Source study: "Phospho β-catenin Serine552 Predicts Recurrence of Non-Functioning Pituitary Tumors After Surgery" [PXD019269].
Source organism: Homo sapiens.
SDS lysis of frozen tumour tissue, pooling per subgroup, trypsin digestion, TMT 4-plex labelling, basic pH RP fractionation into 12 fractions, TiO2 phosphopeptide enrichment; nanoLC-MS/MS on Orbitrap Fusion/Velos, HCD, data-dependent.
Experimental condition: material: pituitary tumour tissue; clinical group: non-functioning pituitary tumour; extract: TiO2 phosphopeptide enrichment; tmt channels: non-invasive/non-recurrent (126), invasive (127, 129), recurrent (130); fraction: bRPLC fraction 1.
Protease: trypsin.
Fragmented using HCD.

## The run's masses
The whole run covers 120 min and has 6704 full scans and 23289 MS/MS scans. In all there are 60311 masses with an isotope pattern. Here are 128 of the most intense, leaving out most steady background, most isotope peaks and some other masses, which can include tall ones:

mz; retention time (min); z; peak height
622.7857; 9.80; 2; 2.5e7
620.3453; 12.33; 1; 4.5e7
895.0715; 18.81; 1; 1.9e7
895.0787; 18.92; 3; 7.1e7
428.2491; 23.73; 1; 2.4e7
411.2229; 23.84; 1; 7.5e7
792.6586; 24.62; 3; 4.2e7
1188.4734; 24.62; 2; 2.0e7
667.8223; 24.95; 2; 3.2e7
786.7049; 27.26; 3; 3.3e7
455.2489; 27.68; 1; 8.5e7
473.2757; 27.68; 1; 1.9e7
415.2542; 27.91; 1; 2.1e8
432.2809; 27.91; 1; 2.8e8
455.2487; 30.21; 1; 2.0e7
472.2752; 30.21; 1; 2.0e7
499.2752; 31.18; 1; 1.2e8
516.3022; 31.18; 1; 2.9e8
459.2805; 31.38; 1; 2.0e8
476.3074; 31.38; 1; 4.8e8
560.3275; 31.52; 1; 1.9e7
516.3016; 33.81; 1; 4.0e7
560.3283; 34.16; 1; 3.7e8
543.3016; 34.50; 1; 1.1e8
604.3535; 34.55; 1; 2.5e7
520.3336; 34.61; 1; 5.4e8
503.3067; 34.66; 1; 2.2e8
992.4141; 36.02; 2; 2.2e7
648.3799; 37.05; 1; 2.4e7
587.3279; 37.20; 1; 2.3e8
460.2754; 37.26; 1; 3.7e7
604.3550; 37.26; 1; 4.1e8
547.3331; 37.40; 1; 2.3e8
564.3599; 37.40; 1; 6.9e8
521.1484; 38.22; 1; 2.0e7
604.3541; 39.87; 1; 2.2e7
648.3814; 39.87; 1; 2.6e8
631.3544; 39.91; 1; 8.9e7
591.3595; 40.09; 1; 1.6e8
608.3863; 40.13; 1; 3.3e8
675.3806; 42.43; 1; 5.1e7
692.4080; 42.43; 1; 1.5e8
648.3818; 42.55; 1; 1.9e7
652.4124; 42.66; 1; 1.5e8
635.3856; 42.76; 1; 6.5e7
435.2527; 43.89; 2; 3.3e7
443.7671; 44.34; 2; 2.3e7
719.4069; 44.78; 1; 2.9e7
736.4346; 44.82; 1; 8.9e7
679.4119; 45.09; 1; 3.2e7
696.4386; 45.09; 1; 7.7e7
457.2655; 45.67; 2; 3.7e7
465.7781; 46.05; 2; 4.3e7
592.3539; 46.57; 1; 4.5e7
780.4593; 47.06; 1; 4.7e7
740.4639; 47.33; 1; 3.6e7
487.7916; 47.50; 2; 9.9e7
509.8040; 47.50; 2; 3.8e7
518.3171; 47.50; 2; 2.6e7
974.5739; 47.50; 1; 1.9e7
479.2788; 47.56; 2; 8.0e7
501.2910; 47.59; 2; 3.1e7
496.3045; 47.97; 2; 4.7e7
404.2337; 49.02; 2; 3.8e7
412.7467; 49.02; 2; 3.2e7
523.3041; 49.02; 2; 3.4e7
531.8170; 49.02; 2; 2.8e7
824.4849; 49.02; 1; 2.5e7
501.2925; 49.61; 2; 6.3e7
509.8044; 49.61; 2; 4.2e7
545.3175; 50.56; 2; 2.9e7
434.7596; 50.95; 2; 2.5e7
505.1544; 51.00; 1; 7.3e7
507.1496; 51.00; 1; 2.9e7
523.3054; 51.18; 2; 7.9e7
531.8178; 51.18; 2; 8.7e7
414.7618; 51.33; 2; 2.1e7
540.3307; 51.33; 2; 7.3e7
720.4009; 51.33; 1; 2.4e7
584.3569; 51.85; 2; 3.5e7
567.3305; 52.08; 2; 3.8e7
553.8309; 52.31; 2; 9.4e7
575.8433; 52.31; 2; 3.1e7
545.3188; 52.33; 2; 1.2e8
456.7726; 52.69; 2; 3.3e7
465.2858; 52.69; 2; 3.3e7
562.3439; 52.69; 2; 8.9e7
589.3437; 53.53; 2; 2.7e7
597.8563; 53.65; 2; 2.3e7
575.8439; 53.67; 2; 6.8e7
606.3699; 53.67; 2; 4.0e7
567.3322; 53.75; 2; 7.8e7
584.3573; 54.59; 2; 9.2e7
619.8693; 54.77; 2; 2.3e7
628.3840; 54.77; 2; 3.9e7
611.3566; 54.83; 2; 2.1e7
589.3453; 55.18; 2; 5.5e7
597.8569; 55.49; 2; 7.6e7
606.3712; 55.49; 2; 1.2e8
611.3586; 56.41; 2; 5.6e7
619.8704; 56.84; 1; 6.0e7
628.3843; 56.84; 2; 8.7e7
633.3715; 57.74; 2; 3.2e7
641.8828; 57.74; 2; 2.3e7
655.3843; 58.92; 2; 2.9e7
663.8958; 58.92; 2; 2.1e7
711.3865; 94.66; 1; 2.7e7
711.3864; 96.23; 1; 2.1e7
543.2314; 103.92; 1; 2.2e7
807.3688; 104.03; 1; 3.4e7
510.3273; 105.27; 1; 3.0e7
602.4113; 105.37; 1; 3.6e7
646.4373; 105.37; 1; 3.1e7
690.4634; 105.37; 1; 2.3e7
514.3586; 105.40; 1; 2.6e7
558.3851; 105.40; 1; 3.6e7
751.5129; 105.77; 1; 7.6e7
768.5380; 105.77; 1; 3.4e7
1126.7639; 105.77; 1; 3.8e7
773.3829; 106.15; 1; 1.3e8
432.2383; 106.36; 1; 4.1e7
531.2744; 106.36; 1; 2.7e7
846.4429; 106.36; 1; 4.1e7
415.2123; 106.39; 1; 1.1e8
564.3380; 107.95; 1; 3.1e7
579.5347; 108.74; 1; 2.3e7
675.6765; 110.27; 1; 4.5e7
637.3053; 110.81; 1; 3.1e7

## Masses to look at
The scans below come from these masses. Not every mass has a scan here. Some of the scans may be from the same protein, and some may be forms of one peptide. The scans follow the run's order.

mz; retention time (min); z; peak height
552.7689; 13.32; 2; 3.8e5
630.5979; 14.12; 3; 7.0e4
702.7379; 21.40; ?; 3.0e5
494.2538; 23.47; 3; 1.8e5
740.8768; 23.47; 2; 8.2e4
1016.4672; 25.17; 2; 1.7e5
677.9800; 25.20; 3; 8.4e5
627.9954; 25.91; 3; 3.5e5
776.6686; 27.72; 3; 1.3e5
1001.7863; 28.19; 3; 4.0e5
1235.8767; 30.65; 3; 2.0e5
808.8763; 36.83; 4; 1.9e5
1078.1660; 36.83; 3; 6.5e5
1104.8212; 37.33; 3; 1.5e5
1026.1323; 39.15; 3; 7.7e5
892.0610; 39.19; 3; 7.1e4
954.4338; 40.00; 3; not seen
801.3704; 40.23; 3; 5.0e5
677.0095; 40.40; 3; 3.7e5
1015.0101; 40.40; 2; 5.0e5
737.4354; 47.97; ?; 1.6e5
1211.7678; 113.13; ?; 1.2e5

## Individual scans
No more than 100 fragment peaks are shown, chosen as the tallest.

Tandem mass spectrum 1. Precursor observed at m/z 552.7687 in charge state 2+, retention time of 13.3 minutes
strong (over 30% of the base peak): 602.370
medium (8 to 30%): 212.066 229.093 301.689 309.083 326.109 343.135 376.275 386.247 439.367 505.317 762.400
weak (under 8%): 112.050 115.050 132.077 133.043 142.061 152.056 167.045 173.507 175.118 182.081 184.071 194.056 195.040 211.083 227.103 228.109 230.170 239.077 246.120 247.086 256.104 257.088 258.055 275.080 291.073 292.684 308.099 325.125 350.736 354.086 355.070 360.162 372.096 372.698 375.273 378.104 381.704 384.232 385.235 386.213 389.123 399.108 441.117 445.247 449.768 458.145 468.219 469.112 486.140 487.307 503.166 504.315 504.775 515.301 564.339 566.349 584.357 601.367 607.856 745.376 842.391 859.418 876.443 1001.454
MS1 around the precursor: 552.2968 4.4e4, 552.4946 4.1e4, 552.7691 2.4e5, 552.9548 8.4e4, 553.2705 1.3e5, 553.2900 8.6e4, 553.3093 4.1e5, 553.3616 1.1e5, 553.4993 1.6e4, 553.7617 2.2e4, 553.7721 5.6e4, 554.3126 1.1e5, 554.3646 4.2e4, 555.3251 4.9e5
Assignment: NNNC(cam)PEK(tmt) [high]
From: Collagen alpha-2(VI) chain (COL6A2, P12110)
Marked peaks: {"376.28": "y1", "505.32": "y2", "602.37": "y3", "762.40": "y4", "381.70": "y4^2", "876.44": "y5", "229.09": "b2", "343.14": "b3", "503.17": "b4", "487.31": "y2-H2O", "584.36": "y3-H2O", "745.38": "y4-NH3", "372.70": "y4-H2O^2", "859.42": "y5-NH3", "211.08": "b2-H2O", "212.07": "b2-NH3", "325.13": "b3-H2O", "326.11": "b3-NH3", "486.14": "b4-NH3", "227.10": "internal-PE", "247.09": "internal-NC(cam)-CO", "275.08": "internal-NC(cam)", "389.12": "internal-NNC(cam)", "133.04": "imm(C(cam))", "230.17": "cleaved tag"}

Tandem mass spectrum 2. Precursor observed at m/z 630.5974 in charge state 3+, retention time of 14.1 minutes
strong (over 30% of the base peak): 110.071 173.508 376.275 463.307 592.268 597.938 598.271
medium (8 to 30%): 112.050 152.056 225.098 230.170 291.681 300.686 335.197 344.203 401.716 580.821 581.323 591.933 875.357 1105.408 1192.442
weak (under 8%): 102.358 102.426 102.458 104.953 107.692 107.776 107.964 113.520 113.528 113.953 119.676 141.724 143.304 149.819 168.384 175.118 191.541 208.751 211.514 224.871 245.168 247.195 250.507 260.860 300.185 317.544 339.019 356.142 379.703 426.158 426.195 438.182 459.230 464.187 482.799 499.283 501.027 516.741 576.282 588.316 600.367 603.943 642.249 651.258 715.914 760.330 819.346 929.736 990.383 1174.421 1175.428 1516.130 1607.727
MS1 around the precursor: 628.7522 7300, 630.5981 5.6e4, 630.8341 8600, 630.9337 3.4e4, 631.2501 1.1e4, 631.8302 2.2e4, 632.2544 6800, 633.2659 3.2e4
Assignment: (tmt)-SGSDS(ph)DDDDSHSK(tmt) [fairly high]
From: Pre-mRNA-processing factor 40 homolog A (PRPF40A, O75400)
Marked peaks: {"376.28": "y1", "463.31": "y2", "600.37": "y3", "300.69": "y3^2", "344.20": "y4^2", "401.72": "y5^2", "459.23": "y6^2", "516.74": "y7^2", "576.28": "b4", "291.68": "y3-H2O^2", "335.20": "y4-H2O^2", "760.33": "b6-H3PO4", "875.36": "b7-H3PO4", "990.38": "b8-H3PO4", "1105.41": "b9-H3PO4", "1192.44": "b10-H3PO4", "597.94": "p-H3PO4^3", "225.10": "internal-SH", "110.07": "imm(H)", "230.17": "cleaved tag", "598.27": "p-H3PO4^3 13C"}

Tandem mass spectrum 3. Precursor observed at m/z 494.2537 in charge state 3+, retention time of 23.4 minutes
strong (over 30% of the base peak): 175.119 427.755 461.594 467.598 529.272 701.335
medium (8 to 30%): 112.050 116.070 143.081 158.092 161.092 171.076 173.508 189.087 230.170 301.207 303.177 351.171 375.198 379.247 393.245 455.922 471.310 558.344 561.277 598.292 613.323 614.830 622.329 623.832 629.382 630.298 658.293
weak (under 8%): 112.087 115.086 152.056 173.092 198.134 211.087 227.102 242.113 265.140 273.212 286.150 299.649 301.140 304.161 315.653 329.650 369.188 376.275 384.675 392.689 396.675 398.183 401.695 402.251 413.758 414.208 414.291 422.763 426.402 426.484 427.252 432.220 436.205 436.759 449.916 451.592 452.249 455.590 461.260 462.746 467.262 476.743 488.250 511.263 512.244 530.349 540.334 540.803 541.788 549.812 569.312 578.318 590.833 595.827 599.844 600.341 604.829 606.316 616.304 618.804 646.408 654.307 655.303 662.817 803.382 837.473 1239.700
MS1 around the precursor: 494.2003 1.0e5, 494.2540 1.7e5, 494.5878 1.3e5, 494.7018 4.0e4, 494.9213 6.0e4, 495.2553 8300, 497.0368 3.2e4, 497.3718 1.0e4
Assignment: (tmt)-ALGSARS(ph)PEGAR [high]
From: G protein-regulated inducer of neurite outgrowth 1 (GPRIN1, Q7Z2K8)
Marked peaks: {"175.12": "y1", "303.18": "y3", "432.22": "y4", "529.27": "y5", "265.14": "y5^2", "301.21": "b1", "414.29": "b2", "471.31": "b3", "558.34": "b4", "629.38": "b5", "393.25": "b6^2", "476.74": "b7^2", "158.09": "y1-NH3", "286.15": "y3-NH3", "414.21": "y4-H2O", "511.26": "y5-H2O", "512.24": "y5-NH3", "598.29": "y6-H3PO4", "299.65": "y6-H3PO4^2", "541.79": "y11-H3PO4^2", "540.33": "b4-H2O", "427.76": "b7-H3PO4^2", "540.80": "b9-H3PO4^2", "569.31": "b10-H3PO4^2", "604.83": "b11-H3PO4^2", "273.21": "a1", "530.35": "a4", "461.59": "p-H3PO4^3", "488.25": "p-H2O^3", "112.09": "imm(R-NH3)", "230.17": "cleaved tag"}

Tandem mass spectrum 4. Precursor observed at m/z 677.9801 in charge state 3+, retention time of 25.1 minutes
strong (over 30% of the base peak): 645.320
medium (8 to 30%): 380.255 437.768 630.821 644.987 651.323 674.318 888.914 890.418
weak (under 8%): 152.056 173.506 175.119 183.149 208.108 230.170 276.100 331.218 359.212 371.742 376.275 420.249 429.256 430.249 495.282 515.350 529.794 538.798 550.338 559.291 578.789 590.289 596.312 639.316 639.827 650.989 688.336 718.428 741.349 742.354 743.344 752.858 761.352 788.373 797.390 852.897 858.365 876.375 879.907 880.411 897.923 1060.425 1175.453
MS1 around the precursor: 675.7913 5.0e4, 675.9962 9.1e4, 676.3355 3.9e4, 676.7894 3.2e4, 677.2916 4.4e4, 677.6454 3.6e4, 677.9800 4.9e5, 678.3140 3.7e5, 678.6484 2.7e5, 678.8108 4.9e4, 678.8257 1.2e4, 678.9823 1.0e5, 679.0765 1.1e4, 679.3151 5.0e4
Assignment: (tmt)-EAEDSDS(ph)DDNIK(tmt)R [fairly high] / (tmt)-EAEDS(ph)DSDDNIK(tmt)R [very low]
From: Protein IWS1 homolog (IWS1, Q96ST2)
Marked peaks under the best match: {"175.12": "y1", "380.26": "y4^2", "437.77": "y5^2", "495.28": "y6^2", "359.21": "b1", "430.25": "b2", "559.29": "b3", "674.32": "b4", "761.35": "b5", "876.38": "b6", "515.35": "y2-NH3", "371.74": "y4-NH3^2", "429.26": "y5-NH3^2", "529.79": "y7-H3PO4^2", "630.82": "y9-H3PO4^2", "688.34": "y10-H3PO4^2", "752.86": "y11-H3PO4^2", "788.37": "y12-H3PO4^2", "743.34": "b5-H2O", "858.37": "b6-H2O", "1060.43": "b8-H3PO4", "1175.45": "b9-H3PO4", "331.22": "a1", "645.32": "p-H3PO4^3", "230.17": "cleaved tag"}

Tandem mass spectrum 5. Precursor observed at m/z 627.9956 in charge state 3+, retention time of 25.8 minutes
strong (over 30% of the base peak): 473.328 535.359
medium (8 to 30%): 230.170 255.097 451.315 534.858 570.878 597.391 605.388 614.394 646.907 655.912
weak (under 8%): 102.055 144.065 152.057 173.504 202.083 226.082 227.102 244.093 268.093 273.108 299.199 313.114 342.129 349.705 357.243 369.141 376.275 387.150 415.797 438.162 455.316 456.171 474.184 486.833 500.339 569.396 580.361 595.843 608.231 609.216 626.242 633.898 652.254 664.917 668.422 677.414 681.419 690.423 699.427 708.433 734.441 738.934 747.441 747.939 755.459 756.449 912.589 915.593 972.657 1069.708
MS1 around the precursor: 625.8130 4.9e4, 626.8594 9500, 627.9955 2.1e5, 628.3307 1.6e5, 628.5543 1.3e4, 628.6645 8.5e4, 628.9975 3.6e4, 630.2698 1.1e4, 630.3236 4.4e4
Assignment: (ac)-TENSTS(ph)APAAK(tmt)PK(tmt) [low] / (ac)-TENS(ph)TSAPAAK(tmt)PK(tmt) [very low] / (ac)-TENST(ph)SAPAAK(tmt)PK(tmt) [very low]
From: Histone H1.0 (H1-0, P07305)
Marked peaks under the best match: {"376.28": "y1", "473.33": "y2", "415.80": "y3^2", "451.32": "y4^2", "972.66": "y5", "486.83": "y5^2", "1069.71": "y6", "535.36": "y6^2", "570.88": "y7^2", "144.07": "b1", "273.11": "b2", "387.15": "b3", "474.18": "b4", "455.32": "y2-H2O", "605.39": "y8-H3PO4^2", "655.91": "y9-H3PO4^2", "699.43": "y10-H3PO4^2", "756.45": "y11-H3PO4^2", "255.10": "b2-H2O", "369.14": "b3-H2O", "456.17": "b4-H2O", "202.08": "internal-NS", "226.08": "internal-EN-H2O", "244.09": "internal-EN", "500.34": "internal-AAK(tmt)", "597.39": "internal-PAAK(tmt)", "102.06": "imm(E)", "230.17": "cleaved tag"}

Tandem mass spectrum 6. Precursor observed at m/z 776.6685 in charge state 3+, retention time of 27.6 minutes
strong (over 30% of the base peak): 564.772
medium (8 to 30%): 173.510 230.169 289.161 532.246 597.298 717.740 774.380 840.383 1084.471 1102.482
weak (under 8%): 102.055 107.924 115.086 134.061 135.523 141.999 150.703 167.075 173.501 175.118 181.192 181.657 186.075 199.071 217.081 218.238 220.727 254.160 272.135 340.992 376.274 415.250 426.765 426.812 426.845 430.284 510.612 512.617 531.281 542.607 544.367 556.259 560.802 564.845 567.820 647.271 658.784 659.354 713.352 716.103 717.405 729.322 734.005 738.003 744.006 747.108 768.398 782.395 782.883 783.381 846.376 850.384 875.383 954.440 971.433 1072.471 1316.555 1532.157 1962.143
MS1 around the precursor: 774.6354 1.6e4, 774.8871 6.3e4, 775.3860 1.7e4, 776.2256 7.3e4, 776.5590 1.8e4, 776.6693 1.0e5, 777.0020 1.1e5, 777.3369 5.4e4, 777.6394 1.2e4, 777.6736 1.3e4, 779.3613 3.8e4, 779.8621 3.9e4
Assignment: (tmt)-SLNDDGS(ph)SDPRDIDQDNR [low] / (tmt)-SLNDDGSS(ph)DPRDIDQDNR [low]
From: Atrophin-1 (ATN1, P54259)
Marked peaks under the best match: {"175.12": "y1", "289.16": "y2", "532.25": "y4", "647.27": "y5", "875.38": "y7", "564.77": "y9^2", "430.28": "b2", "659.35": "b4", "774.38": "b5", "272.14": "y2-NH3", "556.26": "y9-NH3^2", "1102.48": "b9-H3PO4", "971.43": "b16-H3PO4^2", "744.01": "p-H3PO4^3", "254.16": "internal-PR", "597.30": "internal-PRDID", "230.17": "cleaved tag"}

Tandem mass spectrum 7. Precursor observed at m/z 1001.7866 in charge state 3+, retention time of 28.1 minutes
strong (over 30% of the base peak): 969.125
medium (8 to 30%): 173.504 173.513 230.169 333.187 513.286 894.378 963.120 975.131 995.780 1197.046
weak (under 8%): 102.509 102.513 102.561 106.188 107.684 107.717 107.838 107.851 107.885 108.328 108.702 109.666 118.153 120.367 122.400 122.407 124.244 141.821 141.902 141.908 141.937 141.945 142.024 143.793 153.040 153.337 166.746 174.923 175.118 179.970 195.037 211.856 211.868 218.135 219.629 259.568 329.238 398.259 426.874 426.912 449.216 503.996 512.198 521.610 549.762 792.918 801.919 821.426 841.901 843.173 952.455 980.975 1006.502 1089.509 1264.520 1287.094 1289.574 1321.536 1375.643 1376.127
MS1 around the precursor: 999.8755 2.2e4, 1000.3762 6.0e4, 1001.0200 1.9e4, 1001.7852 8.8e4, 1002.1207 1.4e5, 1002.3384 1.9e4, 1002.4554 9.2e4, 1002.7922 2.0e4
Assignment: (tmt)-VS(ph)DSESEGPQK(tmt)GPASDSETEDASR [fairly high]
From: Protein IWS1 homolog (IWS1, Q96ST2)
Marked peaks: {"175.12": "y1", "333.19": "y3", "894.38": "y8", "1264.52": "y12", "1321.54": "y13", "952.46": "y16^2", "980.98": "y17^2", "1197.05": "y21^2", "329.24": "b1", "841.90": "b11^2", "398.26": "b2-H3PO4", "513.29": "b3-H3PO4", "792.92": "b11-H3PO4^2", "821.43": "b12-H3PO4^2", "1006.50": "b16-H3PO4^2", "1287.09": "b21-H3PO4^2", "969.13": "p-H3PO4^3", "995.78": "p-H2O^3", "230.17": "cleaved tag"}

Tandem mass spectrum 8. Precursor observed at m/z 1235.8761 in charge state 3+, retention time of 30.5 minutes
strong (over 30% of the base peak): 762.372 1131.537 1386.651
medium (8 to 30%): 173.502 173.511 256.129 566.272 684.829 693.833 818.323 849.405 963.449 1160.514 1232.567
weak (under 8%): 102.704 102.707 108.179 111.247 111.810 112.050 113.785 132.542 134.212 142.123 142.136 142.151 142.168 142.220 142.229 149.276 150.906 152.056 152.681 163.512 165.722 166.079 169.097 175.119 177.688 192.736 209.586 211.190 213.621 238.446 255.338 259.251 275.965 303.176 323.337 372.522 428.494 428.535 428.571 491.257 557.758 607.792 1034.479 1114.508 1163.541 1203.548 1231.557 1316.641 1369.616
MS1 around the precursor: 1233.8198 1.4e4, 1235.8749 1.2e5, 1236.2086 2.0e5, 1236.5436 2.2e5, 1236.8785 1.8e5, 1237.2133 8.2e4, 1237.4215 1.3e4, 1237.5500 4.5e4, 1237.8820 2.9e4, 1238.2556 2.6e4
Assignment: GSETDGRDQTIALEEC(cam)NQEGEPGTPANSPSSTSQR [fairly high]
From: Immunoglobulin superfamily member 1 (IGSF1, Q8N6C5)
Marked peaks: {"175.12": "y1", "303.18": "y2", "491.26": "y4", "762.37": "y7", "849.41": "y8", "963.45": "y9", "1034.48": "y10", "1131.54": "y11", "566.27": "y11^2", "1386.65": "y14", "693.83": "y14^2", "818.32": "b8", "1160.51": "b11", "1231.56": "b12", "1114.51": "y11-NH3", "557.76": "y11-NH3^2", "607.79": "y12-H2O^2", "684.83": "y14-H2O^2", "169.10": "internal-PA", "256.13": "internal-PGT"}

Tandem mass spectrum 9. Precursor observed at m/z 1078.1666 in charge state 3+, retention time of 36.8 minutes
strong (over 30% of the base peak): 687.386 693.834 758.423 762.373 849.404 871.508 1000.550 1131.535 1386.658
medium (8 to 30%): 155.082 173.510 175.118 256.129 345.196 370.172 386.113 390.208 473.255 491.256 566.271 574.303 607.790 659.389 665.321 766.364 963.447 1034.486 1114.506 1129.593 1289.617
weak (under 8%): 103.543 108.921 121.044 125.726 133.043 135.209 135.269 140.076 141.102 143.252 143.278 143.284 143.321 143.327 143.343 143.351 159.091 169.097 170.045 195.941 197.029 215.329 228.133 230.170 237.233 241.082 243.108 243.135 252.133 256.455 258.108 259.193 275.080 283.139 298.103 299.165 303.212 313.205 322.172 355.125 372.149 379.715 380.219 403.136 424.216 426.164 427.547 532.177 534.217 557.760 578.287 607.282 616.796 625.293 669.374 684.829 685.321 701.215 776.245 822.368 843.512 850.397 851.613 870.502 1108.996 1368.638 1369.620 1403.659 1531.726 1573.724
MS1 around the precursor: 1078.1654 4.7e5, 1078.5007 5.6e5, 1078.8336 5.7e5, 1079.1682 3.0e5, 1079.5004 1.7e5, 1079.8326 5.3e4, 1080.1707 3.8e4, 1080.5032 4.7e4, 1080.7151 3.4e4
Against scan 8, this peptide measures about 473.13 Da lighter. The peaks in common include scan 8's y7, y8, y9, y10, y11, y11^2, y14 and y14^2. Shifted by that mass: that scan's b8 to 345.20 (b1 here), b11 to 687.39 (b4 here), b12 to 758.42 (b5 here).
Assignment: (tmt)-DQTIALEEC(cam)NQEGEPGTPANSPSSTSQR [high]
From: Immunoglobulin superfamily member 1 (IGSF1, Q8N6C5)
Marked peaks: {"175.12": "y1", "390.21": "y3", "491.26": "y4", "578.29": "y5", "665.32": "y6", "762.37": "y7", "849.40": "y8", "963.45": "y9", "1034.49": "y10", "1131.54": "y11", "566.27": "y11^2", "616.80": "y12^2", "1386.66": "y14", "693.83": "y14^2", "345.20": "b1", "473.26": "b2", "574.30": "b3", "687.39": "b4", "758.42": "b5", "871.51": "b6", "1000.55": "b7", "1129.59": "b8", "1289.62": "b9", "1403.66": "b10", "1531.73": "b11", "1114.51": "y11-NH3", "557.76": "y11-NH3^2", "607.79": "y12-H2O^2", "1368.64": "y14-H2O", "1369.62": "y14-NH3", "684.83": "y14-H2O^2", "685.32": "y14-NH3^2", "669.37": "b4-H2O", "659.39": "a4", "843.51": "a6", "141.10": "internal-PA-CO", "155.08": "internal-PG", "169.10": "internal-PA", "243.11": "internal-NQ", "243.14": "internal-LE", "256.13": "internal-PGT", "258.11": "internal-QE", "275.08": "internal-C(cam)N", "283.14": "internal-PAN", "370.17": "internal-PANS", "372.15": "internal-NQE", "403.14": "internal-C(cam)NQ", "424.22": "internal-PGTPA", "532.18": "internal-EC(cam)NQ", "133.04": "imm(C(cam))", "230.17": "cleaved tag"}

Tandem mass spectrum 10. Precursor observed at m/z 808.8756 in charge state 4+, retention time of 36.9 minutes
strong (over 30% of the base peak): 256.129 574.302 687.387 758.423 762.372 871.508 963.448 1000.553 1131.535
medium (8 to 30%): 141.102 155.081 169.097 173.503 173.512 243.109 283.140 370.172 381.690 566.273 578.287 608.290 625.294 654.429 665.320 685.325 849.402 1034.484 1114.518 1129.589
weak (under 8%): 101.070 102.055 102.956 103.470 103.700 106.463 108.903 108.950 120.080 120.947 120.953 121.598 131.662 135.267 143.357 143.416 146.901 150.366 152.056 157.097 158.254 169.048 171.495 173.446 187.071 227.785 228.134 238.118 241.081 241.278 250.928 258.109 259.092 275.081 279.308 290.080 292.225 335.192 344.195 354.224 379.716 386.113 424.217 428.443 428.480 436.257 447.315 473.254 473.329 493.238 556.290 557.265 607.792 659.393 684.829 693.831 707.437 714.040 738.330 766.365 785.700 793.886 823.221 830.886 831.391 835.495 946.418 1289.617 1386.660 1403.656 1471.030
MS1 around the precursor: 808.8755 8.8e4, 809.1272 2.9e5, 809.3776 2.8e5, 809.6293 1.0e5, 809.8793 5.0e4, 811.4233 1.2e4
Same neutral mass as scan 9, at another charge and at about the same time. The peaks in common include that scan's y7, y8, y9, y10, y11, y11^2, y14 and y14^2.
Assignment: (tmt)-DQTIALEEC(cam)NQEGEPGTPANSPSSTSQR [high]
From: Immunoglobulin superfamily member 1 (IGSF1, Q8N6C5)
Marked peaks: {"578.29": "y5", "665.32": "y6", "762.37": "y7", "381.69": "y7^2", "849.40": "y8", "963.45": "y9", "1034.48": "y10", "1131.54": "y11", "566.27": "y11^2", "1386.66": "y14", "693.83": "y14^2", "473.25": "b2", "574.30": "b3", "687.39": "b4", "758.42": "b5", "871.51": "b6", "1000.55": "b7", "1129.59": "b8", "1289.62": "b9", "1403.66": "b10", "831.39": "y8-H2O", "946.42": "y9-NH3", "1114.52": "y11-NH3", "557.27": "y11-H2O^2", "607.79": "y12-H2O^2", "684.83": "y14-H2O^2", "685.33": "y14-NH3^2", "556.29": "b3-H2O", "659.39": "a4", "141.10": "internal-PA-CO", "155.08": "internal-PG", "169.10": "internal-PA", "187.07": "internal-EG", "238.12": "internal-PGT-H2O", "241.08": "internal-EE-H2O", "243.11": "internal-NQ", "256.13": "internal-PGT", "258.11": "internal-QE", "259.09": "internal-EE", "275.08": "internal-C(cam)N", "283.14": "internal-PAN", "290.08": "internal-EC(cam)", "370.17": "internal-PANS", "424.22": "internal-PGTPA", "101.07": "imm(Q)", "102.06": "imm(E)"}

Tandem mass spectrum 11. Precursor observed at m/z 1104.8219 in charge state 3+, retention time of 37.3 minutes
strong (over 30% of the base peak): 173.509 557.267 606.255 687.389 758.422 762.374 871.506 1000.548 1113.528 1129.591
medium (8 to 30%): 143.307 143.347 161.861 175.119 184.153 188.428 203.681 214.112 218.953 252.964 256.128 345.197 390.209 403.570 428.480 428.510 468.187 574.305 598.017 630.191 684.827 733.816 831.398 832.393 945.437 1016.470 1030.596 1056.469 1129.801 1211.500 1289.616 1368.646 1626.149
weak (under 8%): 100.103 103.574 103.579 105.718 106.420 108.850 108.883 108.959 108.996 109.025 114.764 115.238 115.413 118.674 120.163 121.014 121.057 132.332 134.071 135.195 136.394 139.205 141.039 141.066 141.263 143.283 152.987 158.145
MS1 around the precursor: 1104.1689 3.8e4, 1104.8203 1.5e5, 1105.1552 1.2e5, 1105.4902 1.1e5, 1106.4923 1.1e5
Compared with scan 9, the neutral mass is about 79.97 Da heavier. Recurring here: that scan's b5, b6, b7, b8, b9, y1, y3 and y7. Shifted by that mass, divided by the ion's charge: scan 9's y11 to 1211.50, y11^2 to 606.26, y14^2 to 733.82.
Assignment: (tmt)-DQTIALEEC(cam)NQEGEPGTPANS(ph)PSSTSQR [high]
From: Immunoglobulin superfamily member 1 (IGSF1, Q8N6C5)
Marked peaks: {"175.12": "y1", "390.21": "y3", "762.37": "y7", "1211.50": "y11", "606.26": "y11^2", "733.82": "y14^2", "345.20": "b1", "574.31": "b3", "687.39": "b4", "758.42": "b5", "871.51": "b6", "1000.55": "b7", "1129.59": "b8", "1289.62": "b9", "831.40": "y8-H3PO4", "945.44": "y9-H3PO4", "1016.47": "y10-H3PO4", "1113.53": "y11-H3PO4", "1368.65": "y14-H3PO4", "684.83": "y14-H3PO4^2", "256.13": "internal-PGT"}

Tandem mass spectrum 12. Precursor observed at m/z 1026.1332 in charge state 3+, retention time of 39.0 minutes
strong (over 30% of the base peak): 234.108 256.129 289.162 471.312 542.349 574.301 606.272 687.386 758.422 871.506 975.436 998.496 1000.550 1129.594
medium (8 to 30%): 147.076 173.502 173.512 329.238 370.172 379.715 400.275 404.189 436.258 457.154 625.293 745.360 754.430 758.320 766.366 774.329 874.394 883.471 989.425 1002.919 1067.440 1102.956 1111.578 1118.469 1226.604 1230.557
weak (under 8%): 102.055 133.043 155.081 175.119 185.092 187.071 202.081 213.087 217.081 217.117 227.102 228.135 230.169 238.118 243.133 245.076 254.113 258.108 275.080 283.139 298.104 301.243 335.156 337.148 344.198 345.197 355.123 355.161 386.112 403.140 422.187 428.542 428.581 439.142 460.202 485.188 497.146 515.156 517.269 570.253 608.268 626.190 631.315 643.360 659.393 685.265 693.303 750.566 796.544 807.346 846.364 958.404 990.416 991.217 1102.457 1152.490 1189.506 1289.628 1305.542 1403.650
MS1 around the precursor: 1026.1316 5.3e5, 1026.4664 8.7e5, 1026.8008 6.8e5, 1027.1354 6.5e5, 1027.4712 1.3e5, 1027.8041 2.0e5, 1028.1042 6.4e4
Compared with scan 10, the neutral mass is about 156.10 Da lighter. Shared peaks include scan 10's b3, b4, b5, b6, b7, b8 and b9. Moved by the same mass: scan 10's y5 to 422.19 (y4 here), y7 to 606.27 (y6 here), y8 to 693.30 (y7 here), y9 to 807.35 (y8 here), y11 to 975.44 (y10 here).
Assignment: (tmt)-DQTIALEEC(cam)NQEGEPGTPANSPSSTSQ [high]
From: Immunoglobulin superfamily member 1 (IGSF1, Q8N6C5)
Marked peaks: {"147.08": "y1", "234.11": "y2", "335.16": "y3", "422.19": "y4", "606.27": "y6", "693.30": "y7", "807.35": "y8", "975.44": "y10", "1230.56": "y13", "345.20": "b1", "574.30": "b3", "687.39": "b4", "758.42": "b5", "871.51": "b6", "1000.55": "b7", "1129.59": "b8", "1289.63": "b9", "217.08": "y2-NH3", "958.40": "y10-NH3", "1111.58": "b8-H2O", "659.39": "a4", "238.12": "internal-PGT-H2O", "256.13": "internal-PGT", "283.14": "internal-PAN", "370.17": "internal-PANS", "403.14": "internal-C(cam)NQ", "460.20": "internal-PSSTS", "102.06": "imm(E)", "133.04": "imm(C(cam))", "230.17": "cleaved tag"}

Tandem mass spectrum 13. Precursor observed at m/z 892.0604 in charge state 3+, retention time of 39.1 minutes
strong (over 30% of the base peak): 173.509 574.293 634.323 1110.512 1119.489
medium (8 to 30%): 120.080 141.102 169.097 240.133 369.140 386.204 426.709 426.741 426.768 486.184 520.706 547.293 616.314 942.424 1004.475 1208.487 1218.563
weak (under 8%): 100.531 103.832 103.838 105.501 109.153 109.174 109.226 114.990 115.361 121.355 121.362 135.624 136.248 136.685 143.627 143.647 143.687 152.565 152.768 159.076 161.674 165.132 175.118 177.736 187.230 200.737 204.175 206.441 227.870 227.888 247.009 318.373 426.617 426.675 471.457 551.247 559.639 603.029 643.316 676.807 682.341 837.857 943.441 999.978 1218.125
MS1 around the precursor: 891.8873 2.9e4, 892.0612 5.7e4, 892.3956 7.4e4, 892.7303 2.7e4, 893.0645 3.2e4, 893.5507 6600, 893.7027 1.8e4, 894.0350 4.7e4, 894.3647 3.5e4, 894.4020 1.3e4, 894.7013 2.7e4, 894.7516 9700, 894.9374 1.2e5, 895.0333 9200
Assignment: (tmt)-ETSSPGTDDVFTPAPSDS(ph)PSSQR [fairly high]
From: Sodium/hydrogen exchanger 1 (SLC9A1, P19634)
Marked peaks: {"175.12": "y1", "574.29": "y5", "520.71": "y9^2", "1208.49": "y11", "547.29": "b3", "634.32": "b4", "1004.48": "b8", "1119.49": "b9", "1218.56": "b10", "643.32": "y6-H3PO4", "942.42": "y9-H3PO4", "1110.51": "y11-H3PO4", "616.31": "b4-H2O", "486.18": "internal-PGTDD", "120.08": "imm(F)"}

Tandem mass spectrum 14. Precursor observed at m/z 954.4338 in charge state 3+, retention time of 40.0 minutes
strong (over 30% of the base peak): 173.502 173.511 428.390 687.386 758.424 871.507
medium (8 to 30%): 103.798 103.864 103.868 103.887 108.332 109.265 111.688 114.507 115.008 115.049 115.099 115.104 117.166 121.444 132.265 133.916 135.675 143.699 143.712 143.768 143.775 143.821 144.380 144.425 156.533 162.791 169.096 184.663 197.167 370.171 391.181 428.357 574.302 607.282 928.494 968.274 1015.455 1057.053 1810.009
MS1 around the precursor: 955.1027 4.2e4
Against scan 12, the neutral mass is about 215.10 Da lighter. Shared peaks include scan 12's b3, b4, b5 and b6. Moved by the same mass: scan 12's y6 to 391.18 (y4 here).
Assignment: (tmt)-DQTIALEEC(cam)NQEGEPGTPANSPSST [fairly high]
From: Immunoglobulin superfamily member 1 (IGSF1, Q8N6C5)
Marked peaks: {"391.18": "y4", "574.30": "b3", "687.39": "b4", "758.42": "b5", "871.51": "b6", "370.17": "internal-PANS"}

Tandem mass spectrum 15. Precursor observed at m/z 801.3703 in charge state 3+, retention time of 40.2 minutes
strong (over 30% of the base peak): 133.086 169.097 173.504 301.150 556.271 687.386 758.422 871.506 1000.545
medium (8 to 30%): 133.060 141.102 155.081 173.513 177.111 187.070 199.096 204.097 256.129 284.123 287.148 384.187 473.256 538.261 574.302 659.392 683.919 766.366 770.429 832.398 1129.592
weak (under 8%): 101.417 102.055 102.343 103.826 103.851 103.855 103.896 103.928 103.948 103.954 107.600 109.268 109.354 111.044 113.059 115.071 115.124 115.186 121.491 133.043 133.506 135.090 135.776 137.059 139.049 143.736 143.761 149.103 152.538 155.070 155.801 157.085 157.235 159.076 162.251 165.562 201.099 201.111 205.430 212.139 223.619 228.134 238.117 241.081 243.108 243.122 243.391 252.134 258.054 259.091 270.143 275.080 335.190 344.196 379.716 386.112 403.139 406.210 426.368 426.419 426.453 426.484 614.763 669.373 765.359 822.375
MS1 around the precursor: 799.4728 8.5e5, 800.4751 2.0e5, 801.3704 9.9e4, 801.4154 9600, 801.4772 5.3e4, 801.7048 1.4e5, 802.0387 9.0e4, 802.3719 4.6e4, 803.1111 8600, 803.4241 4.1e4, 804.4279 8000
Compared with scan 14, this peptide measures about 459.19 Da lighter. The peaks in common include that scan's b3, b4, b5 and b6.
Assignment: (tmt)-DQTIALEEC(cam)NQEGEPGTPAN [high]
From: Immunoglobulin superfamily member 1 (IGSF1, Q8N6C5)
Marked peaks: {"133.06": "y1", "204.10": "y2", "301.15": "y3", "556.27": "y6", "473.26": "b2", "574.30": "b3", "687.39": "b4", "758.42": "b5", "871.51": "b6", "1000.55": "b7", "1129.59": "b8", "187.07": "y2-NH3", "284.12": "y3-NH3", "384.19": "y4-H2O", "538.26": "y6-H2O", "669.37": "b4-H2O", "659.39": "a4", "141.10": "internal-PA-CO", "155.08": "internal-PG", "159.08": "internal-GT", "169.10": "internal-PA", "238.12": "internal-PGT-H2O", "241.08": "internal-EE-H2O", "243.11": "internal-NQ", "252.13": "internal-TPA-H2O", "256.13": "internal-PGT", "259.09": "internal-EE", "270.14": "internal-TPA", "275.08": "internal-C(cam)N", "403.14": "internal-C(cam)NQ", "102.06": "imm(E)", "133.04": "imm(C(cam))"}

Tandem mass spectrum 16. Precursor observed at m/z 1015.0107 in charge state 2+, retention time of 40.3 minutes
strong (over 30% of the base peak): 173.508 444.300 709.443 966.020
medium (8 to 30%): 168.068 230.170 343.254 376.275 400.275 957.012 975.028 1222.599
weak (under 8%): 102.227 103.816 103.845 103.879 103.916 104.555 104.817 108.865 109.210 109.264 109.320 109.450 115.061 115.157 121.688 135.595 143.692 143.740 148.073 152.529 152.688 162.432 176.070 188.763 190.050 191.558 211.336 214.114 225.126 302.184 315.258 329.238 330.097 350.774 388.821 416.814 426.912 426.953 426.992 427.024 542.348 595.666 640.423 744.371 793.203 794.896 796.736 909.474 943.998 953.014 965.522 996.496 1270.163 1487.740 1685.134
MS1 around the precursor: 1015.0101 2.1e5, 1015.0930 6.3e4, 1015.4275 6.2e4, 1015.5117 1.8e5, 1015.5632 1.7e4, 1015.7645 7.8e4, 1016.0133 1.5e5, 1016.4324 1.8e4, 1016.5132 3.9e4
Assignment: (tmt)-LTPVS(ph)PESSSTEEK(tmt) [high]
From: Sequestosome-1 (SQSTM1, Q13501)
Marked peaks: {"376.28": "y1", "909.47": "y6", "996.50": "y7", "1222.60": "y9", "343.25": "b1", "444.30": "b2", "640.42": "b4", "1487.74": "y12-H3PO4", "744.37": "y12-H3PO4^2", "794.90": "y13-H3PO4^2", "709.44": "b5-H3PO4", "315.26": "a1", "966.02": "p-H3PO4^2", "230.17": "cleaved tag"}

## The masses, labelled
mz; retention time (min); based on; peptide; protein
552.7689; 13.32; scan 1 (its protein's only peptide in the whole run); NNNC(cam)PEK(tmt); COL6A2 (rests on one peptide)
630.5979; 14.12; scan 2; (tmt)-SGSDS(ph)DDDDSHSK(tmt); PRPF40A
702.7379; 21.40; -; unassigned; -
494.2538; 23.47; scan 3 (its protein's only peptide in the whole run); (tmt)-ALGSARS(ph)PEGAR; GPRIN1 (rests on one peptide)
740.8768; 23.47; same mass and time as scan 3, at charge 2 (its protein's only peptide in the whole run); (tmt)-ALGSARS(ph)PEGAR; GPRIN1 (rests on one peptide)
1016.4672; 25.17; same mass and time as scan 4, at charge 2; (tmt)-EAEDSDS(ph)DDNIK(tmt)R (site uncertain); IWS1
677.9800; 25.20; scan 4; (tmt)-EAEDSDS(ph)DDNIK(tmt)R (site uncertain); IWS1
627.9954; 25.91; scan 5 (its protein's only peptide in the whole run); (ac)-TENSTS(ph)APAAK(tmt)PK(tmt) (site uncertain); H1-0 (rests on one peptide)
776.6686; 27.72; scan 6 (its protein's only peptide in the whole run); (tmt)-SLNDDGS(ph)SDPRDIDQDNR (site uncertain); ATN1 (rests on one peptide)
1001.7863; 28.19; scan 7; (tmt)-VS(ph)DSESEGPQK(tmt)GPASDSETEDASR; IWS1
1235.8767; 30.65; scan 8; GSETDGRDQTIALEEC(cam)NQEGEPGTPANSPSSTSQR; IGSF1
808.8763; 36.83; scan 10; (tmt)-DQTIALEEC(cam)NQEGEPGTPANSPSSTSQR; IGSF1
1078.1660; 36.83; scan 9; (tmt)-DQTIALEEC(cam)NQEGEPGTPANSPSSTSQR; IGSF1
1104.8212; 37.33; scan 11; (tmt)-DQTIALEEC(cam)NQEGEPGTPANS(ph)PSSTSQR; IGSF1
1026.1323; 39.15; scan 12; (tmt)-DQTIALEEC(cam)NQEGEPGTPANSPSSTSQ; IGSF1
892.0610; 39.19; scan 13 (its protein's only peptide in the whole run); (tmt)-ETSSPGTDDVFTPAPSDS(ph)PSSQR; SLC9A1 (rests on one peptide)
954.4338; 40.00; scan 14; (tmt)-DQTIALEEC(cam)NQEGEPGTPANSPSST; IGSF1
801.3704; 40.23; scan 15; (tmt)-DQTIALEEC(cam)NQEGEPGTPAN; IGSF1
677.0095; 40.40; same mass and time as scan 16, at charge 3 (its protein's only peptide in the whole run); (tmt)-LTPVS(ph)PESSSTEEK(tmt); SQSTM1 (rests on one peptide)
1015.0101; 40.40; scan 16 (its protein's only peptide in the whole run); (tmt)-LTPVS(ph)PESSSTEEK(tmt); SQSTM1 (rests on one peptide)
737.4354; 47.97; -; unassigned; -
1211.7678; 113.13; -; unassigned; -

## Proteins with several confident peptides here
- Scans 4 and 7: 2 peptides of Protein IWS1 homolog (IWS1, Q96ST2). These scans cover residues 299-322 and 507-519 of its 819 residues.
- Scans 8, 9, 10, 11, 12, 14 and 15: 5 peptides of Immunoglobulin superfamily member 1 (IGSF1, Q8N6C5). These scans cover residues 1293-1327 of its 1336 residues.